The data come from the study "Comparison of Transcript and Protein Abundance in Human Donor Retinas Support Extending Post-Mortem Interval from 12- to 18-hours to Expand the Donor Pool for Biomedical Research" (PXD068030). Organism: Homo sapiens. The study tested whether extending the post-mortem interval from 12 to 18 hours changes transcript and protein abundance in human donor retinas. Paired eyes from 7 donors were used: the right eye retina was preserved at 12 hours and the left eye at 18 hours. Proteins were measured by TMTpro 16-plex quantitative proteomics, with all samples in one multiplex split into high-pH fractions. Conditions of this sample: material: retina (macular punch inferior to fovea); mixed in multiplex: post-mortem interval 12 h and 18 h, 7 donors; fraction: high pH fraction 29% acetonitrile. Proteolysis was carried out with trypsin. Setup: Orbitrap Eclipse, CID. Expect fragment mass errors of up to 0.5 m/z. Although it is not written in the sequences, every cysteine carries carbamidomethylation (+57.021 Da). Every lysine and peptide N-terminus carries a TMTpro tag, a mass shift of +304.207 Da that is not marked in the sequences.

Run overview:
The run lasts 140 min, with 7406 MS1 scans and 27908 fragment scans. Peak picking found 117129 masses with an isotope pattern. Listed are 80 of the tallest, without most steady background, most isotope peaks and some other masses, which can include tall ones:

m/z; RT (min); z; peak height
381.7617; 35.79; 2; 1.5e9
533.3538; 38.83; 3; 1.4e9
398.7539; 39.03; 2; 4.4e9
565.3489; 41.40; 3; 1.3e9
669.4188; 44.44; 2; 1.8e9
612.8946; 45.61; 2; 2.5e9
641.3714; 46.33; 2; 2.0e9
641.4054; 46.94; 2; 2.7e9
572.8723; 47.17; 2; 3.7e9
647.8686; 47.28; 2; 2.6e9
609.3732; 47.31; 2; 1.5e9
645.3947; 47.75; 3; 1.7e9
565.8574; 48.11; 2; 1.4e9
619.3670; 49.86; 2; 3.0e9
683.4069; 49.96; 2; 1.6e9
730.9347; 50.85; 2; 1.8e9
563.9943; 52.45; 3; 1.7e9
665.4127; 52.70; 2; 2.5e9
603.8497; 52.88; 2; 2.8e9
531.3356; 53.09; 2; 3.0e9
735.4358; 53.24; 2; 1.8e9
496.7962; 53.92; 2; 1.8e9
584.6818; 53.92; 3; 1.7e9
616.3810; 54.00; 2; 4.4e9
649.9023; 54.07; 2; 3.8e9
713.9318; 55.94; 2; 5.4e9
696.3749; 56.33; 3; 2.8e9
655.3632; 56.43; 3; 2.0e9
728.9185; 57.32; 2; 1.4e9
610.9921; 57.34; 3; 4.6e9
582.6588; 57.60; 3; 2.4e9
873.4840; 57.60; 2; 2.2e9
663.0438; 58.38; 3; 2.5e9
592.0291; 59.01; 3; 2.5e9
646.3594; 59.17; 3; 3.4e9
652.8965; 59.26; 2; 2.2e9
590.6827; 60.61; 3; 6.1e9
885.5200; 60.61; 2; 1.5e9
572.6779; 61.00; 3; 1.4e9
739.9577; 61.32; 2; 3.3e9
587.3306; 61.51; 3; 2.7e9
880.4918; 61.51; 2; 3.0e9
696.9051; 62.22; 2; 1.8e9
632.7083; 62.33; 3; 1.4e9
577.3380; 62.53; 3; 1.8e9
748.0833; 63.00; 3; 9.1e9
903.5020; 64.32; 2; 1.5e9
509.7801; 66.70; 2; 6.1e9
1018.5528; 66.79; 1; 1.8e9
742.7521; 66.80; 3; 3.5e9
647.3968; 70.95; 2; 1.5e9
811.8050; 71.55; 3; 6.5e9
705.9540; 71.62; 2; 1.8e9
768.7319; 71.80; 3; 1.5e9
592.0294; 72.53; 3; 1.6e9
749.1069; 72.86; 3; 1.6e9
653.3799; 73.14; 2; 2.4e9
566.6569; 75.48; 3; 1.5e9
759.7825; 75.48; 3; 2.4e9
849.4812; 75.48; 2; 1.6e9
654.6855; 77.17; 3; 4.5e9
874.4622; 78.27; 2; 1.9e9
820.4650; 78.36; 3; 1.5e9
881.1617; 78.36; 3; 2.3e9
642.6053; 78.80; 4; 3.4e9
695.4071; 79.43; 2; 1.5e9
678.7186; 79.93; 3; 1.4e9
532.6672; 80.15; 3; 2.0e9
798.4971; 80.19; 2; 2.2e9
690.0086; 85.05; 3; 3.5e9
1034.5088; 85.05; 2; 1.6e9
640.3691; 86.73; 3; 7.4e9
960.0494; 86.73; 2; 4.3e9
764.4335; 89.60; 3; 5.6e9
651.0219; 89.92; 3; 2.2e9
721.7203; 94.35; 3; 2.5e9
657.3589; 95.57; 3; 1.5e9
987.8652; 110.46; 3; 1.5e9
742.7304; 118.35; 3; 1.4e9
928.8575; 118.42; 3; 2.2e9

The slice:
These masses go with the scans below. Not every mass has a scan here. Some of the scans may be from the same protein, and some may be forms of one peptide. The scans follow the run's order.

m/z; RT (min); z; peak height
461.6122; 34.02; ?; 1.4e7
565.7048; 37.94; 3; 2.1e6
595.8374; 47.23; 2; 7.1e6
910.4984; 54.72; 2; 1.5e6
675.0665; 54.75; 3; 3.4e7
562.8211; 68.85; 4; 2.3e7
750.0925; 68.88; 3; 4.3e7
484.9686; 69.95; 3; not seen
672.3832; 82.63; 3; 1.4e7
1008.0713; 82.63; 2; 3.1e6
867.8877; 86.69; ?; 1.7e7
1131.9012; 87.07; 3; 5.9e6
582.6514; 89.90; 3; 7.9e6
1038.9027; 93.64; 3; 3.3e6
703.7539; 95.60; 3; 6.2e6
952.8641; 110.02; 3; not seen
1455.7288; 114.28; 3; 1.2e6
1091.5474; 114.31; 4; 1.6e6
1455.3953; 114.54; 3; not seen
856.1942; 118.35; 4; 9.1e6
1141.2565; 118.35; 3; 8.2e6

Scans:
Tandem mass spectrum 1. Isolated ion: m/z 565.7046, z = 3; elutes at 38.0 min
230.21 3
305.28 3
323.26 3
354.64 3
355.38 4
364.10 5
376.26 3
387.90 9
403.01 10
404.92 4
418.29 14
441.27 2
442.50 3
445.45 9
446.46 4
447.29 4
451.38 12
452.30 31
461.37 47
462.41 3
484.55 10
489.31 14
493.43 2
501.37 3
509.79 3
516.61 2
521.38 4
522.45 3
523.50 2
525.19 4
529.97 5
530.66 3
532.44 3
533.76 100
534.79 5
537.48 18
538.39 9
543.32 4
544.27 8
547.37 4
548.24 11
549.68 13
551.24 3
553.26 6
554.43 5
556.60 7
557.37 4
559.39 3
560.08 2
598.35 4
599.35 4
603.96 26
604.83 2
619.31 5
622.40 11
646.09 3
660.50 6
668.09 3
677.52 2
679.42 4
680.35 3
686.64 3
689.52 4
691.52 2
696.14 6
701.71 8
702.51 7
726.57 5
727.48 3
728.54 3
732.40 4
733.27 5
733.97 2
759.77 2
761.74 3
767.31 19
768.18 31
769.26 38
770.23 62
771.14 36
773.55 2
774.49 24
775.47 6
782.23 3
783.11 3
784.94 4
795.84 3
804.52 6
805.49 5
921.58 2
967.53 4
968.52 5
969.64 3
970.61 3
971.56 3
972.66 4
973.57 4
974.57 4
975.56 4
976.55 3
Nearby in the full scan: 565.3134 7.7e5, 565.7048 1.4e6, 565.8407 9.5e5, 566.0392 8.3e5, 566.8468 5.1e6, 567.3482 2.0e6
Ion assignments: nothing assigned
Putative peptide: none found

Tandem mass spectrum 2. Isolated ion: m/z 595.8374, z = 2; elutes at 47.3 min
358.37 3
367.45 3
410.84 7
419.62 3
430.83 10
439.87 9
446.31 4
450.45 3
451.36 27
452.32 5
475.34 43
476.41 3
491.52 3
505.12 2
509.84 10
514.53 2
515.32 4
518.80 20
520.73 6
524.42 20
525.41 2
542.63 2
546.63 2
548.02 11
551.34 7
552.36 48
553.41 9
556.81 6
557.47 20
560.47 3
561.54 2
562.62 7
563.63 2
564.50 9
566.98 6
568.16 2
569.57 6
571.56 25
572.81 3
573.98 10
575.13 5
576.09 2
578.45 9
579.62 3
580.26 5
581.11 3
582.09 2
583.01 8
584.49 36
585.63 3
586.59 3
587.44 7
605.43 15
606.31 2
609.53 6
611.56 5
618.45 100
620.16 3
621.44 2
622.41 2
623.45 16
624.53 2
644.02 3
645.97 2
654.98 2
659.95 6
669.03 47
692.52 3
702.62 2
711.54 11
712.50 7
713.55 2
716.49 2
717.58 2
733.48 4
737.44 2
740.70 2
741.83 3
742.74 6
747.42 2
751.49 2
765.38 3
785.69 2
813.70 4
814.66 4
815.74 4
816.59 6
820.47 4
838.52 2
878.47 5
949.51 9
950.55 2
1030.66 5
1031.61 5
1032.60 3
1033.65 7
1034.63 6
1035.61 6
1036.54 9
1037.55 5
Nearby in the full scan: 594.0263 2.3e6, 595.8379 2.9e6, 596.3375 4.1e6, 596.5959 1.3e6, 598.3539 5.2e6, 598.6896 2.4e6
Ion assignments: nothing assigned
Putative peptide: no reliable match

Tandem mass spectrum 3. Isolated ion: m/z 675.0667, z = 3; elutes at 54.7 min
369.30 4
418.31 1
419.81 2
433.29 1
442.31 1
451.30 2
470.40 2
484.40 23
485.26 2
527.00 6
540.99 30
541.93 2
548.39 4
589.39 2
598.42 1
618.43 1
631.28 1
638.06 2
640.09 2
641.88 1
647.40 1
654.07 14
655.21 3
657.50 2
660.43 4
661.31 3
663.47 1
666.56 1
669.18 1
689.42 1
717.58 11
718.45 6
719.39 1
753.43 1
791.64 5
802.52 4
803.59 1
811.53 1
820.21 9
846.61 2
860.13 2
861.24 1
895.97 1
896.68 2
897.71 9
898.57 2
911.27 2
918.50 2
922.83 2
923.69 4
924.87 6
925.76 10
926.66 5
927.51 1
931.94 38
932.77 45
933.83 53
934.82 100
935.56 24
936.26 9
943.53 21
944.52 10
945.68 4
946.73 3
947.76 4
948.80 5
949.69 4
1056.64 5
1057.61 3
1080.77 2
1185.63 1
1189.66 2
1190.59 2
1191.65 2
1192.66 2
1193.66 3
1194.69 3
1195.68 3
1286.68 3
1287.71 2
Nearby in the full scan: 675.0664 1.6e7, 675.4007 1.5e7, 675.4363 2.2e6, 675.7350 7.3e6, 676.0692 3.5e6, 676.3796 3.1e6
Ion assignments:
y6: 717.58
y8 +PE: 943.53
y9 +I: 1056.64
y11 +TE: 1286.68
b1²⁺ +K: 369.30
b2²⁺ +T: 419.81
b3²⁺ +E: 484.40
b4 +I: 1080.77
b4²⁺: 540.99
b6²⁺ +PE: 654.07
b8²⁺ +QF: 791.64
b9²⁺ +G: 820.21
y6 iso1: 718.45
y8 iso1: 944.52
y9 iso1: 1057.61
y11 iso1: 1287.71
Putative peptide: KTEIPEQFGPIR - 99%
Source protein: Echinoderm microtubule-associated protein-like 1 (EML1, O00423)

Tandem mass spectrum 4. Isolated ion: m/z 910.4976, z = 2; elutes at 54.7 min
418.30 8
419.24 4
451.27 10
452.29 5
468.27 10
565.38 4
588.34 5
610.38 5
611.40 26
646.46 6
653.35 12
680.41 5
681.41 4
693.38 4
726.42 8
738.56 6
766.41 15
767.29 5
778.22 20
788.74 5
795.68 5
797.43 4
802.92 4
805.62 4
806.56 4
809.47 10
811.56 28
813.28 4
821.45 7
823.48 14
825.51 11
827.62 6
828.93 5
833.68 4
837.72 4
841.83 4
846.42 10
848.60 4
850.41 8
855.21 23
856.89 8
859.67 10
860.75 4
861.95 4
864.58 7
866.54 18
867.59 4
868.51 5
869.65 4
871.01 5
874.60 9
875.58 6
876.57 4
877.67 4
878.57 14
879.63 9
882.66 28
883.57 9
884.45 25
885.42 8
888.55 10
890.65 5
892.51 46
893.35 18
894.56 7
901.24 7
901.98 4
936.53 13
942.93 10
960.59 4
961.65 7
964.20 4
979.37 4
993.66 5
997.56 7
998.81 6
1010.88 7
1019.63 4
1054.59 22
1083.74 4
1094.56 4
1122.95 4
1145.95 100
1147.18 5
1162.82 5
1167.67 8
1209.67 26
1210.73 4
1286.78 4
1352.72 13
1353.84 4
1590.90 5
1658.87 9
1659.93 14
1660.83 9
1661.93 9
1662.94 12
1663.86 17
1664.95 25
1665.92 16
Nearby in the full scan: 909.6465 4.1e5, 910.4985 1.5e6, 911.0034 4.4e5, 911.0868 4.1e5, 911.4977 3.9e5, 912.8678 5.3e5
Ion assignments:
y1 +K: 451.27
y2 +C: 611.40
y3 +D: 726.42
y5 +GT: 884.45
y6 +L: 997.56
y7 +G: 1054.59
y8 +L: 1167.67
y10 +GQ: 1352.72
b1 +Y: 468.27
b3 +GQ: 653.35
b4 +L: 766.41
b5 +G: 823.48
b6 +L: 936.53
b7 +G: 993.66
b8 +T: 1094.56
b9 +D: 1209.67
y4-H2O: 809.47
y5-H2O: 866.54
b4 iso1: 767.29
y5-H2O iso1: 867.59
y5 iso1: 885.42
b9 iso1: 1210.73
y10 iso1: 1353.84
Putative peptide: YGQLGLGTDCK - 99%
Source protein: Probable E3 ubiquitin-protein ligase HERC4 (HERC4, Q5GLZ8)

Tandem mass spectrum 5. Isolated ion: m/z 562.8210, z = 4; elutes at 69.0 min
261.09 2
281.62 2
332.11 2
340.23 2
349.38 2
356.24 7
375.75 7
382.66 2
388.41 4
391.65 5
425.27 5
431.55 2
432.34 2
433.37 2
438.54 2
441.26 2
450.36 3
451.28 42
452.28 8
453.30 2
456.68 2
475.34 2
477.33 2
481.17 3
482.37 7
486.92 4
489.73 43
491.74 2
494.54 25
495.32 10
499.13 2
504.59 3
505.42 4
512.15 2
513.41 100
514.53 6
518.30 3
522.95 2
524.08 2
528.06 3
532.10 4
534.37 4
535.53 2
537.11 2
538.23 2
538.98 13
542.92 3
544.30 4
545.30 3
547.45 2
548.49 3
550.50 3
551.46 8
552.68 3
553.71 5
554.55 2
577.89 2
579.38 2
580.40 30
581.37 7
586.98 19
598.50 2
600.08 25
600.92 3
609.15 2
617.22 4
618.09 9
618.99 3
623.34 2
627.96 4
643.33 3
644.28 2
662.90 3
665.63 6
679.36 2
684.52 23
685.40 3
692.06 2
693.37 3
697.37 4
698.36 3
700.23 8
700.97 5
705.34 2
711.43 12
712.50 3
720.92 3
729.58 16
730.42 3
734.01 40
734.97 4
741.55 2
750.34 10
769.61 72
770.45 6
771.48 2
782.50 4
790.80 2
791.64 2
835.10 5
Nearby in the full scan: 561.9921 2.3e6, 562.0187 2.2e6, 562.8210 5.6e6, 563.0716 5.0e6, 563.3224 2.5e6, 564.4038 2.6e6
Ion assignments:
y1 +K: 451.28
y7²⁺: 551.46
y8²⁺ +A: 586.98
b2 +FQ: 580.40
b4 +VA: 750.34
b7²⁺ +VNL: 538.98
b2 iso1: 581.37
Putative peptide: FQVAVNLAEDTAHPK - 98%
Source protein: E3 ubiquitin-protein ligase TRIM4 (TRIM4, Q9C037)

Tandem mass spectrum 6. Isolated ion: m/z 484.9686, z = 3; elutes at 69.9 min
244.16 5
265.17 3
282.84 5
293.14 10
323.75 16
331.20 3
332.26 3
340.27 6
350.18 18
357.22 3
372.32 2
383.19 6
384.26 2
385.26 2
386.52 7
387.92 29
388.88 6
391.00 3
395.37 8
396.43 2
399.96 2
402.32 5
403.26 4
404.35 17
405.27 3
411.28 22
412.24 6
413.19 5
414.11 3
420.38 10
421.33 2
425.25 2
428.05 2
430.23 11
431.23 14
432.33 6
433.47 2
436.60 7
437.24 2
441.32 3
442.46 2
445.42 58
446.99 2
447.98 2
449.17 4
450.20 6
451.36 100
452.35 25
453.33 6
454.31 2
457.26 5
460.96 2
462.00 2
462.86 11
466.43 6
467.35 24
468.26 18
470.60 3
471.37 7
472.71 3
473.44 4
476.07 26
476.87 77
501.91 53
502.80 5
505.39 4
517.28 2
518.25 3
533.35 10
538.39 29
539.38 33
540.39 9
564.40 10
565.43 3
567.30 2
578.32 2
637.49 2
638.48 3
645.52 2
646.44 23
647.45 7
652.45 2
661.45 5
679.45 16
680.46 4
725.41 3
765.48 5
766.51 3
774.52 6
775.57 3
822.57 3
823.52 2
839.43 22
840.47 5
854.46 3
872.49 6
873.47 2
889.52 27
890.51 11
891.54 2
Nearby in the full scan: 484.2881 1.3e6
Ion assignments:
y1 +K: 451.36
y2 +L: 564.40
y3 +D: 679.45
y4²⁺ +Q: 404.35
b1 +D: 420.38
b2 +L: 533.35
b3 +L: 646.44
b3²⁺: 323.75
b4 +Q: 774.52
b4²⁺: 387.92
b5 +D: 889.52
b5²⁺: 445.42
b6²⁺ +L: 501.91
y3-H2O: 661.45
a2: 505.39
b1 iso1: 421.33
y1 iso1: 452.35
y2 iso1: 565.43
b3 iso1: 647.45
y3 iso1: 680.46
b4 iso1: 775.57
b5 iso1: 890.51
Putative peptide: DLLQDLK - 85% or DILQDLK - 15%
Source protein: Parafibromin (CDC73, Q6P1J9) (or a close relative)

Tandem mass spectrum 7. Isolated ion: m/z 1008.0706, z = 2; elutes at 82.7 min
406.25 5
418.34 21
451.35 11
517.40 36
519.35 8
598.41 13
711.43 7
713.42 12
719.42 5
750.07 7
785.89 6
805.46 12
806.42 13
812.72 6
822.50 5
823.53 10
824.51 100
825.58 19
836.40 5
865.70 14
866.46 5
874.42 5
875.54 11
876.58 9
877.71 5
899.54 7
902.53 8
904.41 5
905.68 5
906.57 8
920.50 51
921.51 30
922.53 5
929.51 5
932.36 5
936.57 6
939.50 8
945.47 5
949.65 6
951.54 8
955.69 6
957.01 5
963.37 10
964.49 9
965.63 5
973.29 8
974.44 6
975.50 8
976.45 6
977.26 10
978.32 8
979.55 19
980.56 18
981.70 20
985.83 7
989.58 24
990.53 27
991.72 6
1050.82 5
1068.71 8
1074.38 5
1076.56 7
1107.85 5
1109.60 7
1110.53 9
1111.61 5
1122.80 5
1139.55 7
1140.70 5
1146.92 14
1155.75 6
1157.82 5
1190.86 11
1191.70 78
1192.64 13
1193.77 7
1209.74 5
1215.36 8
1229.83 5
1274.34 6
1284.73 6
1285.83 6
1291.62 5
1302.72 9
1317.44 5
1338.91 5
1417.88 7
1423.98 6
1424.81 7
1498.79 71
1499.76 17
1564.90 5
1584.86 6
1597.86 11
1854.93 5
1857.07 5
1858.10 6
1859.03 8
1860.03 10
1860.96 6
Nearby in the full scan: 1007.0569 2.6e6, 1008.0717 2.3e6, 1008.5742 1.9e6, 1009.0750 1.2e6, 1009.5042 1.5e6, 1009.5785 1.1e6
Ion assignments:
y1 +K: 451.35
y2 +F: 598.41
y4 +PE: 824.51
y5 +D: 939.50
y6 +E: 1068.71
y8 +SF: 1302.72
y10 +PV: 1498.79
y10²⁺: 750.07
y11 +V: 1597.86
b1 +L: 418.34
b2 +V: 517.40
b4 +PV: 713.42
b7 +SFE: 1076.56
b8 +D: 1191.70
b10 +PE: 1417.88
b11 +F: 1564.90
y4-H2O: 806.42
y8-H2O: 1284.73
b6-H2O: 929.51
y4 iso1: 825.58
b8 iso1: 1192.64
y10 iso1: 1499.76
Putative peptide: LVPVSFEDPEFK - 99%
Source protein: Isoform ATE1-2 of Arginyl-tRNA--protein transferase 1 (ATE1, O95260-2)

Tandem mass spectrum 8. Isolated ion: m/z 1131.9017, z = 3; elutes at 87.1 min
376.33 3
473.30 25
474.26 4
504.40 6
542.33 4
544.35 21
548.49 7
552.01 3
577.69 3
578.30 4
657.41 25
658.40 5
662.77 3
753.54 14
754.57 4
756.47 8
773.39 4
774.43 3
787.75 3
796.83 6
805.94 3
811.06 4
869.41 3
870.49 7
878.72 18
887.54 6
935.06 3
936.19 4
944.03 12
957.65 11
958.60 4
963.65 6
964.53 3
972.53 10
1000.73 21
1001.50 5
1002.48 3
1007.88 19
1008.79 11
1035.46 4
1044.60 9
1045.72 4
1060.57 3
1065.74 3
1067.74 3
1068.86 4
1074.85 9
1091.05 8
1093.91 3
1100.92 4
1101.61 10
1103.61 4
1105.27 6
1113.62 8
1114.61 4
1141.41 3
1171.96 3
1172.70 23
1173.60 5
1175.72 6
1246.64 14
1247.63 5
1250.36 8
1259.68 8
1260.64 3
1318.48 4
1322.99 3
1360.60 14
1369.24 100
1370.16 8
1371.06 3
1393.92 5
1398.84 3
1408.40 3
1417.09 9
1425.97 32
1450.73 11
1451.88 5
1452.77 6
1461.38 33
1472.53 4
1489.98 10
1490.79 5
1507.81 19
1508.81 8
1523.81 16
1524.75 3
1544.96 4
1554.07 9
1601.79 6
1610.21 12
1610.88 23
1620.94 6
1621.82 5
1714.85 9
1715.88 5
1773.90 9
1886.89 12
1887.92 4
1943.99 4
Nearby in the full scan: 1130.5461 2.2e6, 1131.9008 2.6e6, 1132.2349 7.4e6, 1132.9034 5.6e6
Ion assignments:
y4: 473.30
y5 +A: 544.35
y6 +L: 657.41
y7 +V: 756.47
y9 +SN: 957.65
y10 +S: 1044.60
y12 +DS: 1246.64
y14 +GF: 1450.73
y15 +G: 1507.81
y16 +L: 1620.94
y16²⁺: 811.06
y18²⁺ +SY: 936.19
b1 +A: 376.33
b2 +Q: 504.40
b5 +GPD: 773.39
b9: 1101.61
b10 +A: 1172.70
b11 +S: 1259.68
b13 +TY: 1523.81
b14 +S: 1610.88
b15 +Y: 1773.90
b16 +L: 1886.89
b16²⁺: 944.03
b17 +G: 1943.99
b19²⁺ +GF: 1074.85
b21²⁺ +DS: 1175.72
b26²⁺: 1425.97
b27²⁺ +A: 1461.38
b28²⁺ +G: 1489.98
b29²⁺ +Q: 1554.07
b30²⁺ +L: 1610.21
y11-H2O: 1113.62
b15-H2O²⁺: 878.72
b17²⁺ or a8: 972.53
b8 or b18²⁺: 1000.73
y28²⁺ or b26-H2O²⁺: 1417.09
y4 iso1: 474.26
y9 iso1: 958.60
y10 iso1: 1045.72
b10 iso1: 1173.60
y12 iso1: 1247.63
b11 iso1: 1260.64
y14 iso1: 1451.88
y15 iso1: 1508.81
b13 iso1: 1524.75
y16 iso1: 1621.82
b16 iso1: 1887.92
Putative peptide: AQGPDGGLTASTYSYLGGFDSSSNVLAGQLR - 99%
Source protein: Nicotinate phosphoribosyltransferase (NAPRT, Q6XQN6)

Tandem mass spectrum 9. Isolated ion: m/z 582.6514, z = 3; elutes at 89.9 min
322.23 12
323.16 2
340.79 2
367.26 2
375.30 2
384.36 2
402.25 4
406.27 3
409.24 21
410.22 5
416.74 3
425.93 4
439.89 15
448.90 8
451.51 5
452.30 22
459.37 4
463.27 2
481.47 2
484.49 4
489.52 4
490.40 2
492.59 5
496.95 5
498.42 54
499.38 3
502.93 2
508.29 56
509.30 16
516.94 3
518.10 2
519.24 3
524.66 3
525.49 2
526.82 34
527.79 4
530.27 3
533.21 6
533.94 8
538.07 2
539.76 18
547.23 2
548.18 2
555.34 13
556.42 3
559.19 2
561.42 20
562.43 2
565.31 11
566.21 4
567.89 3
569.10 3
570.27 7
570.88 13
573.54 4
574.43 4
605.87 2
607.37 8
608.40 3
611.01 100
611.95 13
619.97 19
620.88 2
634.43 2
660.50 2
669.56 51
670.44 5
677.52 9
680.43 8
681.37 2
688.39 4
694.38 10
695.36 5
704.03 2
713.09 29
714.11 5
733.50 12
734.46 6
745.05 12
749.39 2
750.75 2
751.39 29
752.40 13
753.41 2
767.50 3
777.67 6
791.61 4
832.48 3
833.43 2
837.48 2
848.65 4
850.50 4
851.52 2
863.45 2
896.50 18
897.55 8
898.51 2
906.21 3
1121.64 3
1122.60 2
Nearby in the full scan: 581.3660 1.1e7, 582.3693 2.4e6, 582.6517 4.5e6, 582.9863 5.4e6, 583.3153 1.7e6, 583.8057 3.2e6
Ion assignments:
y2 +FR: 322.23
y3 +S: 409.24
y4 +V: 508.29
y6 +SV: 694.38
y7 +G: 751.39
y8 +V: 850.50
y10²⁺ +SE: 533.94
b3 +DIF: 680.43
b4 +S: 767.50
b5 +E: 896.50
b6²⁺ +V: 498.42
b7²⁺ +G: 526.82
b9²⁺ +SV: 619.97
b10²⁺ +V: 669.56
b11²⁺ +S: 713.09
b8-H2O²⁺: 561.42
b9-H2O²⁺: 611.01
y3 iso1: 410.22
y4 iso1: 509.30
b3 iso1: 681.37
y6 iso1: 695.36
y7 iso1: 752.40
y8 iso1: 851.52
b5 iso1: 897.55
Putative peptide: DIFSEVGSVVSFR - 99%
Source protein: Cleavage stimulation factor subunit 2 tau variant (CSTF2T, Q9H0L4)

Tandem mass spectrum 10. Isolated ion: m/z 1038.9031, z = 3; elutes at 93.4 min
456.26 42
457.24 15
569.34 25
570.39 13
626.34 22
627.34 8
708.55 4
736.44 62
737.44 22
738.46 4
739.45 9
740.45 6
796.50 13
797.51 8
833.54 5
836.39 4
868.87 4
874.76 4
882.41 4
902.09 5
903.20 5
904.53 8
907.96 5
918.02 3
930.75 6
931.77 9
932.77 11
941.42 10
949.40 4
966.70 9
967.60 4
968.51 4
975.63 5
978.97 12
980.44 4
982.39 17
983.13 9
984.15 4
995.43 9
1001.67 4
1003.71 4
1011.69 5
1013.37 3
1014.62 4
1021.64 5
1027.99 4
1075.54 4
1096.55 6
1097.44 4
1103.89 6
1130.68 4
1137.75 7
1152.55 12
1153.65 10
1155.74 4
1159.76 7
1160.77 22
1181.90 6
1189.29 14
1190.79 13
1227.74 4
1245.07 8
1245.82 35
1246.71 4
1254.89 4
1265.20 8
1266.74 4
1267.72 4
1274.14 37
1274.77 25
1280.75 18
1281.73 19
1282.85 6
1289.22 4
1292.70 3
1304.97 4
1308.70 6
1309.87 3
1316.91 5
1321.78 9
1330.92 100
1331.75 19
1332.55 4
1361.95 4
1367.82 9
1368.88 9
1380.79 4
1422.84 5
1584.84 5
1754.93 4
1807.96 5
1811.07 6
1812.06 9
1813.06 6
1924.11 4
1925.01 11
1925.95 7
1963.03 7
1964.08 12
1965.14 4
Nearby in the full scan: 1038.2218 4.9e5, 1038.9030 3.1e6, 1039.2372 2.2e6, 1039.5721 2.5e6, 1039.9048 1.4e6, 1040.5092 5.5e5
Ion assignments:
y4: 456.26
y5 +L: 569.34
y6 +G: 626.34
y7 +L: 739.45
y8 +G: 796.50
y10 +GL: 966.70
y12 +GE: 1152.55
y14 +GV: 1308.70
y20²⁺: 918.02
b5: 736.44
b6 +P: 833.54
b11: 1280.75
b12 +S: 1367.82
b18²⁺: 932.77
b19 +V: 1963.03
b19²⁺: 982.39
b25²⁺: 1245.07
b26²⁺ +G: 1274.14
b20-H2O²⁺: 1001.67
y4 iso1: 457.24
y6 iso1: 627.34
b5 iso1: 737.44
y8 iso1: 797.51
y12 iso1: 1153.65
y14 iso1: 1309.87
b12 iso1: 1368.88
Putative peptide: GLGGFPPPPGVSPAEAAGVGEGLGLGLPSPR - 99%
Source protein: Proline-rich protein PRCC (PRCC, Q92733)

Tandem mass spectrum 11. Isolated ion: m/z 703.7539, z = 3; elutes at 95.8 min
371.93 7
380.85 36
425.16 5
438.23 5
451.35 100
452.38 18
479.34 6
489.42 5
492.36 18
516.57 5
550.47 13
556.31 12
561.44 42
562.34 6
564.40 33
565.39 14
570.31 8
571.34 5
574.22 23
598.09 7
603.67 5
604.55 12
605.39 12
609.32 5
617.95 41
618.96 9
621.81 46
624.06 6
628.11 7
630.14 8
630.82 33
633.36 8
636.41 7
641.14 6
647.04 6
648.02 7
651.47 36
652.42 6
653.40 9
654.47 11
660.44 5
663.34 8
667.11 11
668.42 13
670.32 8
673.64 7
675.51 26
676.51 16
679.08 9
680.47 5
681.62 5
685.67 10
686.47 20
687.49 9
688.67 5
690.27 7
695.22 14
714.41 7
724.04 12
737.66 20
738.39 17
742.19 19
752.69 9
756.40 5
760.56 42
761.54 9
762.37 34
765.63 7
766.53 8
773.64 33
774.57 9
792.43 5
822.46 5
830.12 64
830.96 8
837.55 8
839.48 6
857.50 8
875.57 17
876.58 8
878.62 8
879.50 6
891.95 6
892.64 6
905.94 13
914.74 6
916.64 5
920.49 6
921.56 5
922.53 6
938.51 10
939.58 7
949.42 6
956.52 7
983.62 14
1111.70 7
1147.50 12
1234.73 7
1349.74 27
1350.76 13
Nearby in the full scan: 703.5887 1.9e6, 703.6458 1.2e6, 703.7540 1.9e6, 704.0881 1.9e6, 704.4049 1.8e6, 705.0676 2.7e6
Ion assignments:
y1 +K: 451.35
y2 +L: 564.40
y4 +PV: 760.56
y4²⁺: 380.85
y5 +D: 875.57
y10²⁺: 737.66
b3 +FAI: 636.41
b5 +EL: 878.62
b7²⁺ +NE: 561.44
b8 +L: 1234.73
b8²⁺: 617.95
b9 +D: 1349.74
b9²⁺: 675.51
b10²⁺ +P: 724.04
b11²⁺ +V: 773.64
b12²⁺ +L: 830.12
y5-H2O: 857.50
y7-H2O²⁺: 550.47
y2 iso1: 565.39
y4 iso1: 761.54
y5 iso1: 876.58
b5 iso1: 879.50
b9 iso1: 1350.76
Putative peptide: FAIELNELDPVLK - 99%
Source protein: Oxysterol-binding protein-related protein 6 (OSBPL6, Q9BZF3)

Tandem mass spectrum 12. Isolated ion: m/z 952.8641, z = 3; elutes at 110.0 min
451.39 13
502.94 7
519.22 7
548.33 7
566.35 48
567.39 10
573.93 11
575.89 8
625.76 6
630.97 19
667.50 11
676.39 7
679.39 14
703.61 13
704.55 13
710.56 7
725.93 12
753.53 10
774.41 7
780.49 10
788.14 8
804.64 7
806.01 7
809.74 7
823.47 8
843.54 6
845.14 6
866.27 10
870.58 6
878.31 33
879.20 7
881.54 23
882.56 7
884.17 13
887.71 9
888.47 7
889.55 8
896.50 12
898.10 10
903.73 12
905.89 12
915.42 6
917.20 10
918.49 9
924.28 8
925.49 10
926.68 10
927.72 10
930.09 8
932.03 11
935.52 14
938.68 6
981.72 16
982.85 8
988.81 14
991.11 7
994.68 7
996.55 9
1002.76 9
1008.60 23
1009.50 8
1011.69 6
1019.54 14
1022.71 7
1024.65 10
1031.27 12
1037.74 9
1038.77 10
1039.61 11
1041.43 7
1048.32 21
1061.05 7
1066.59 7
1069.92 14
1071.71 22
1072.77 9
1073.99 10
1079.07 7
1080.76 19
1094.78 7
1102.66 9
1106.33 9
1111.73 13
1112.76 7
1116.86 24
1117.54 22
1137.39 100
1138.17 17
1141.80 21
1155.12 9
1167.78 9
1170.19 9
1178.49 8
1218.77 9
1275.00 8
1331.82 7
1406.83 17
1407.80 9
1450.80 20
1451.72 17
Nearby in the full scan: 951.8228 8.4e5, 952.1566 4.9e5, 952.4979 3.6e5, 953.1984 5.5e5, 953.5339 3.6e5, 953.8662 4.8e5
Ion assignments:
y1 +K: 451.39
y2 +D: 566.35
y3 +I: 679.39
y4 +T: 780.49
y5 +T: 881.54
y6 +I: 994.68
y10: 1406.83
y11²⁺ +V: 753.53
y13²⁺ +SF: 870.58
b6: 889.55
b8 +LD: 1117.54
b10²⁺ +SF: 676.39
b11 +V: 1450.80
b11²⁺: 725.93
b15²⁺: 932.03
b16²⁺ +I: 988.81
y2-H2O: 548.33
b10-H2O²⁺: 667.50
b18-H2O²⁺: 1080.76
b19-H2O²⁺: 1137.39
y2 iso1: 567.39
y5 iso1: 882.56
y10 iso1: 1407.80
b11 iso1: 1451.72
Putative peptide: GILDADLDSFVPSDLITTIDK - 99%
Source protein: 2-oxoglutarate dehydrogenase-like, mitochondrial (OGDHL, Q9ULD0)

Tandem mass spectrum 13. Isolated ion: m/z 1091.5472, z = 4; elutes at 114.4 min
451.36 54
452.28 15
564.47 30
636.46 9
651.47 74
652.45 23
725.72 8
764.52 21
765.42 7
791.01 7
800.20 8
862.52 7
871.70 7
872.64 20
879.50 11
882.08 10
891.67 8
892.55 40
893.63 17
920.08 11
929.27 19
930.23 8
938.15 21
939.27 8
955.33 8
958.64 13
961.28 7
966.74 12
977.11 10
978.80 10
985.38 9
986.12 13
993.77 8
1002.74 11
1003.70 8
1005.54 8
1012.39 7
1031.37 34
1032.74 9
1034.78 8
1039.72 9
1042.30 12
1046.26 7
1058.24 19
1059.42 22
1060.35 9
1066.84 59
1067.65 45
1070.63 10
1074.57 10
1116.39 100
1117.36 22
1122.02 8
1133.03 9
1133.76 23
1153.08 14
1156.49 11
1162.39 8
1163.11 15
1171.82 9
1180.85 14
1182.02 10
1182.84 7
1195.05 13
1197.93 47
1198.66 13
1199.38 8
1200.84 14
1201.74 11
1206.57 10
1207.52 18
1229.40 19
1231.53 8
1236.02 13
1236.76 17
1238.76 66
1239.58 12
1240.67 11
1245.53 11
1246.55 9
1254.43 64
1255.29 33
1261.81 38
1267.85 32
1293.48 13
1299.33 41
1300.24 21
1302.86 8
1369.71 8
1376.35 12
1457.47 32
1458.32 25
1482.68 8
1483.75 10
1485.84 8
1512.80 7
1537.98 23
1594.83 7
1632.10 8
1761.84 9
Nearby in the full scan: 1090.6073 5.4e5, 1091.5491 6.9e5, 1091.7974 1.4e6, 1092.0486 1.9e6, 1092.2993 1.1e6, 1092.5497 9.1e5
Ion assignments:
y1 +K: 451.36
y2 +L: 564.47
y3 +S: 651.47
y5 +DI: 879.50
y6 +S: 966.74
y12²⁺: 871.70
y18²⁺: 1180.85
b3 +AFL: 636.46
b5 +QQ: 892.55
b12: 1761.84
b16²⁺: 1066.84
b18²⁺ +VY: 1197.93
b19²⁺ +I: 1254.43
b22²⁺ +DQY: 1457.47
y5-NH3: 862.52
y18-H2O²⁺: 1171.82
b20-H2O²⁺: 1302.86
a10: 1483.75
y4 or b4: 764.52
b17²⁺ or y16²⁺: 1116.39
y1 iso1: 452.28
y3 iso1: 652.45
b5 iso1: 893.63
Putative peptide: AFLQQPDDYESYLEGAVYIDQYCNPLSDISLK - 99%
Source protein: F-box only protein 21 (FBXO21, O94952)

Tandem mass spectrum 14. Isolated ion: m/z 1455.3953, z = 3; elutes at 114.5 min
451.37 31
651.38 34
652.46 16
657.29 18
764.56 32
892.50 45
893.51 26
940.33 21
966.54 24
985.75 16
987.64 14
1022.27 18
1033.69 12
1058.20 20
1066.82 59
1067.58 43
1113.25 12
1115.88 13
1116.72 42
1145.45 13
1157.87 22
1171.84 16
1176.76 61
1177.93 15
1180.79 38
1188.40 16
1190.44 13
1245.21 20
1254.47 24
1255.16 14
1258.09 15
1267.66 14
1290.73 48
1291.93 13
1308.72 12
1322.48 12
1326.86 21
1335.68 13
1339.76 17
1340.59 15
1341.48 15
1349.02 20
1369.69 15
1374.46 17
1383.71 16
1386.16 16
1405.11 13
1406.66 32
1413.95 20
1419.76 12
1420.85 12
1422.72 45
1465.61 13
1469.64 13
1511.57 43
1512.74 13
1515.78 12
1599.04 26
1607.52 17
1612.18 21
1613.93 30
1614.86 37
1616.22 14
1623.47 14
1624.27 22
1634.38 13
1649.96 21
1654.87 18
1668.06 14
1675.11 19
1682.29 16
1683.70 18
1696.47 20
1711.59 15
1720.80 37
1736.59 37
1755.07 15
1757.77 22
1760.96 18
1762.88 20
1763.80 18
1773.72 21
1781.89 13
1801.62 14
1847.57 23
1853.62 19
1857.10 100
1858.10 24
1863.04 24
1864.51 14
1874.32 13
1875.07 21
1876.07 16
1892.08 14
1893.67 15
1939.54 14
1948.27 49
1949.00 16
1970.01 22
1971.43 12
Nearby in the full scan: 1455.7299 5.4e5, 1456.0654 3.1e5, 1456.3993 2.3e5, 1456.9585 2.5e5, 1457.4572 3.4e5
Ion assignments:
y1 +K: 451.37
y3 +SL: 651.38
y4 +I: 764.56
y6 +SD: 966.54
y8 +PL: 1176.76
y9 +N: 1290.73
y11 +YC: 1613.93
y14 +IDQ: 1970.01
y14²⁺: 985.75
y16²⁺ +VY: 1116.72
y18²⁺ +GA: 1180.79
y27²⁺: 1736.59
y29²⁺ +QQ: 1864.51
b5: 892.50
b10: 1511.57
b13 +SYL: 1875.07
b16²⁺ +EGA: 1066.82
b19²⁺ +VYI: 1254.47
b31-H2O²⁺: 1948.27
y19²⁺ or b19-H2O²⁺: 1245.21
y13 or b29²⁺: 1857.10
y3 iso1: 652.46
b5 iso1: 893.51
y8 iso1: 1177.93
y9 iso1: 1291.93
b10 iso1: 1512.74
y11 iso1: 1614.86
b13 iso1: 1876.07
Putative peptide: AFLQQPDDYESYLEGAVYIDQYCNPLSDISLK via the M+1 peak - 95%
Source protein: F-box only protein 21 (FBXO21, O94952)

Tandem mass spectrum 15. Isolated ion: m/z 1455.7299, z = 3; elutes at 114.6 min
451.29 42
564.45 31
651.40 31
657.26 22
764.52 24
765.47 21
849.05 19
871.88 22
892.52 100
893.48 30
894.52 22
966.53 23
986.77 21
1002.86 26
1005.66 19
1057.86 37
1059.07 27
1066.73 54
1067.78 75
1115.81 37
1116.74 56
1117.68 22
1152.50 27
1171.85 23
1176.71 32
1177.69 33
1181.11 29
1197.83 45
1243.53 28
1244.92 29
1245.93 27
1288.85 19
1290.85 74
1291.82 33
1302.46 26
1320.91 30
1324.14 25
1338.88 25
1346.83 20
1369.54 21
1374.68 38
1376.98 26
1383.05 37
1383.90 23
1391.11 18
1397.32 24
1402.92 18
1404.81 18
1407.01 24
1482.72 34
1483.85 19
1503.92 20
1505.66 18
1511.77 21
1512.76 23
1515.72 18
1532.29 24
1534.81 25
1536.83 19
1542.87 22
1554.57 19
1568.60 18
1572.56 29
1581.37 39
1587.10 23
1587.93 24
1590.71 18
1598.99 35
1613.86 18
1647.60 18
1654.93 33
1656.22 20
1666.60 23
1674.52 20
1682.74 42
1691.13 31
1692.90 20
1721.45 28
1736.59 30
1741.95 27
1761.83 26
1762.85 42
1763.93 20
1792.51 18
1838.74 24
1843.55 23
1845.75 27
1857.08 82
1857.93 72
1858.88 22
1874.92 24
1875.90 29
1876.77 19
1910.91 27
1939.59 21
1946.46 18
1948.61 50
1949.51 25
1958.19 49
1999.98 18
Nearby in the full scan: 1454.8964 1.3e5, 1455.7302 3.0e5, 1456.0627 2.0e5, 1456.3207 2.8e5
Ion assignments:
y1 +K: 451.29
y2 +L: 564.45
y3 +S: 651.40
y6 +SDI: 966.53
y8 +PL: 1176.71
y9 +N: 1290.85
y11 +YC: 1613.86
y12 +Q: 1741.95
y16²⁺: 1116.74
y17²⁺ +A: 1152.50
y18²⁺ +G: 1181.11
y27²⁺: 1736.59
b5: 892.52
b10: 1511.77
b11 +S: 1598.99
b12 +Y: 1761.83
b13 +L: 1874.92
b16²⁺ +EGA: 1066.73
b18²⁺ +VY: 1197.83
y18-H2O²⁺: 1171.85
b16-H2O²⁺: 1057.86
y4 or b4: 764.52
y21²⁺ or b9: 1383.05
y13 or b29²⁺: 1857.08
b5 iso1: 893.48
y9 iso1: 1291.82
b10 iso1: 1512.76
b13 iso1: 1875.90
Putative peptide: AFLQQPDDYESYLEGAVYIDQYCNPLSDISLK via the M+2 peak - 95%
Source protein: F-box only protein 21 (FBXO21, O94952)

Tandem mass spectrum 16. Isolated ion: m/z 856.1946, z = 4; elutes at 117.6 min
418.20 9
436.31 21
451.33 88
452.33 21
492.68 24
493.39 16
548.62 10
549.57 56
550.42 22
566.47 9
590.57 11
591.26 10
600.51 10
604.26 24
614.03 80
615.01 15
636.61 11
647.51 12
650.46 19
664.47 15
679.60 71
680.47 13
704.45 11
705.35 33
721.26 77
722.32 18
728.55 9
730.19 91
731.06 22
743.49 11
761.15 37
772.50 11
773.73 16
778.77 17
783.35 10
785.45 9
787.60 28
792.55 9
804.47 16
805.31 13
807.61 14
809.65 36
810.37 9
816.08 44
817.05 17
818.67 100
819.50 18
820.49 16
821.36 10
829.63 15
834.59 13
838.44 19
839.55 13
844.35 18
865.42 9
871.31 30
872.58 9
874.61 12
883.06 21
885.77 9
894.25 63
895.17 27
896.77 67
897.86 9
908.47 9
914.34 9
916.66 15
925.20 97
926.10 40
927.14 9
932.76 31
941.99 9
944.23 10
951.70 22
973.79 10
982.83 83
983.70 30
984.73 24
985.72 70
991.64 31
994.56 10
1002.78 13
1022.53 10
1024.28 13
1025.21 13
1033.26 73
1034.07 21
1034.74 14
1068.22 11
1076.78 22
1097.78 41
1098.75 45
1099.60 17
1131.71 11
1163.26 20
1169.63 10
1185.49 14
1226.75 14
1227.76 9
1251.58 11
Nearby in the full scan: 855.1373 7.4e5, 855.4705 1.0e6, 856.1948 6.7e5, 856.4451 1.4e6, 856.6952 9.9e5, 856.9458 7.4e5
Ion assignments:
y1 +K: 451.33
y3 +NV: 664.47
y4 +G: 721.26
y5 +I: 834.59
y6 +C: 994.56
y13²⁺: 896.77
y14²⁺ +G: 925.20
y15²⁺ +D: 982.83
y17²⁺ +MT: 1098.75
y18²⁺ +E: 1163.26
b4: 772.50
b5 +V: 871.31
b7 +LI: 1097.78
b8 +E: 1226.75
b12²⁺: 816.08
b13²⁺ +G: 844.35
b14²⁺ +V: 894.25
b15²⁺ +D: 951.70
y16²⁺ or b16²⁺: 1033.26
y1 iso1: 452.33
y4 iso1: 722.32
b8 iso1: 1227.76
Putative peptide: PIQEVLIEMTDGGVDYSFECIGNVK - 99%
Source protein: Alcohol dehydrogenase class-3 (ADH5, P11766)

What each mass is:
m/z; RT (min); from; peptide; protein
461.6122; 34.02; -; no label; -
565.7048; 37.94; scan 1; no label; -
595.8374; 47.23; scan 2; no label; -
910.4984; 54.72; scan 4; YGQLGLGTDCK; HERC4
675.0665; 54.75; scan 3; KTEIPEQFGPIR; EML1
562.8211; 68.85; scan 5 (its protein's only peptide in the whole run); FQVAVNLAEDTAHPK; TRIM4 (rests on one peptide)
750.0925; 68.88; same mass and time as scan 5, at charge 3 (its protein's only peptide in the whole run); FQVAVNLAEDTAHPK; TRIM4 (rests on one peptide)
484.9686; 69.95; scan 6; DLLQDLK; CDC73 (or a close relative)
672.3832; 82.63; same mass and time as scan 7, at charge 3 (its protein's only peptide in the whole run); LVPVSFEDPEFK; ATE1 (rests on one peptide)
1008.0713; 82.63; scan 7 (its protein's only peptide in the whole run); LVPVSFEDPEFK; ATE1 (rests on one peptide)
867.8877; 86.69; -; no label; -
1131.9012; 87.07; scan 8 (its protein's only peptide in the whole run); AQGPDGGLTASTYSYLGGFDSSSNVLAGQLR; NAPRT (rests on one peptide)
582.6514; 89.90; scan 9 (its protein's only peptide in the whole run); DIFSEVGSVVSFR; CSTF2T (rests on one peptide)
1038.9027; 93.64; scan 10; GLGGFPPPPGVSPAEAAGVGEGLGLGLPSPR; PRCC
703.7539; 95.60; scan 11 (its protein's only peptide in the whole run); FAIELNELDPVLK; OSBPL6 (rests on one peptide)
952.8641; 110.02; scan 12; GILDADLDSFVPSDLITTIDK; OGDHL
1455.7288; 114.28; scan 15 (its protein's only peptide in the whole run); AFLQQPDDYESYLEGAVYIDQYCNPLSDISLK via the M+2 peak; FBXO21 (rests on one peptide)
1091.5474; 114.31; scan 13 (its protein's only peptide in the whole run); AFLQQPDDYESYLEGAVYIDQYCNPLSDISLK; FBXO21 (rests on one peptide)
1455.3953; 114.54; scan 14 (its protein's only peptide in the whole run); AFLQQPDDYESYLEGAVYIDQYCNPLSDISLK via the M+1 peak; FBXO21 (rests on one peptide)
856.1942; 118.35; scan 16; PIQEVLIEMTDGGVDYSFECIGNVK; ADH5
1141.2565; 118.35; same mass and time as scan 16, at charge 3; PIQEVLIEMTDGGVDYSFECIGNVK; ADH5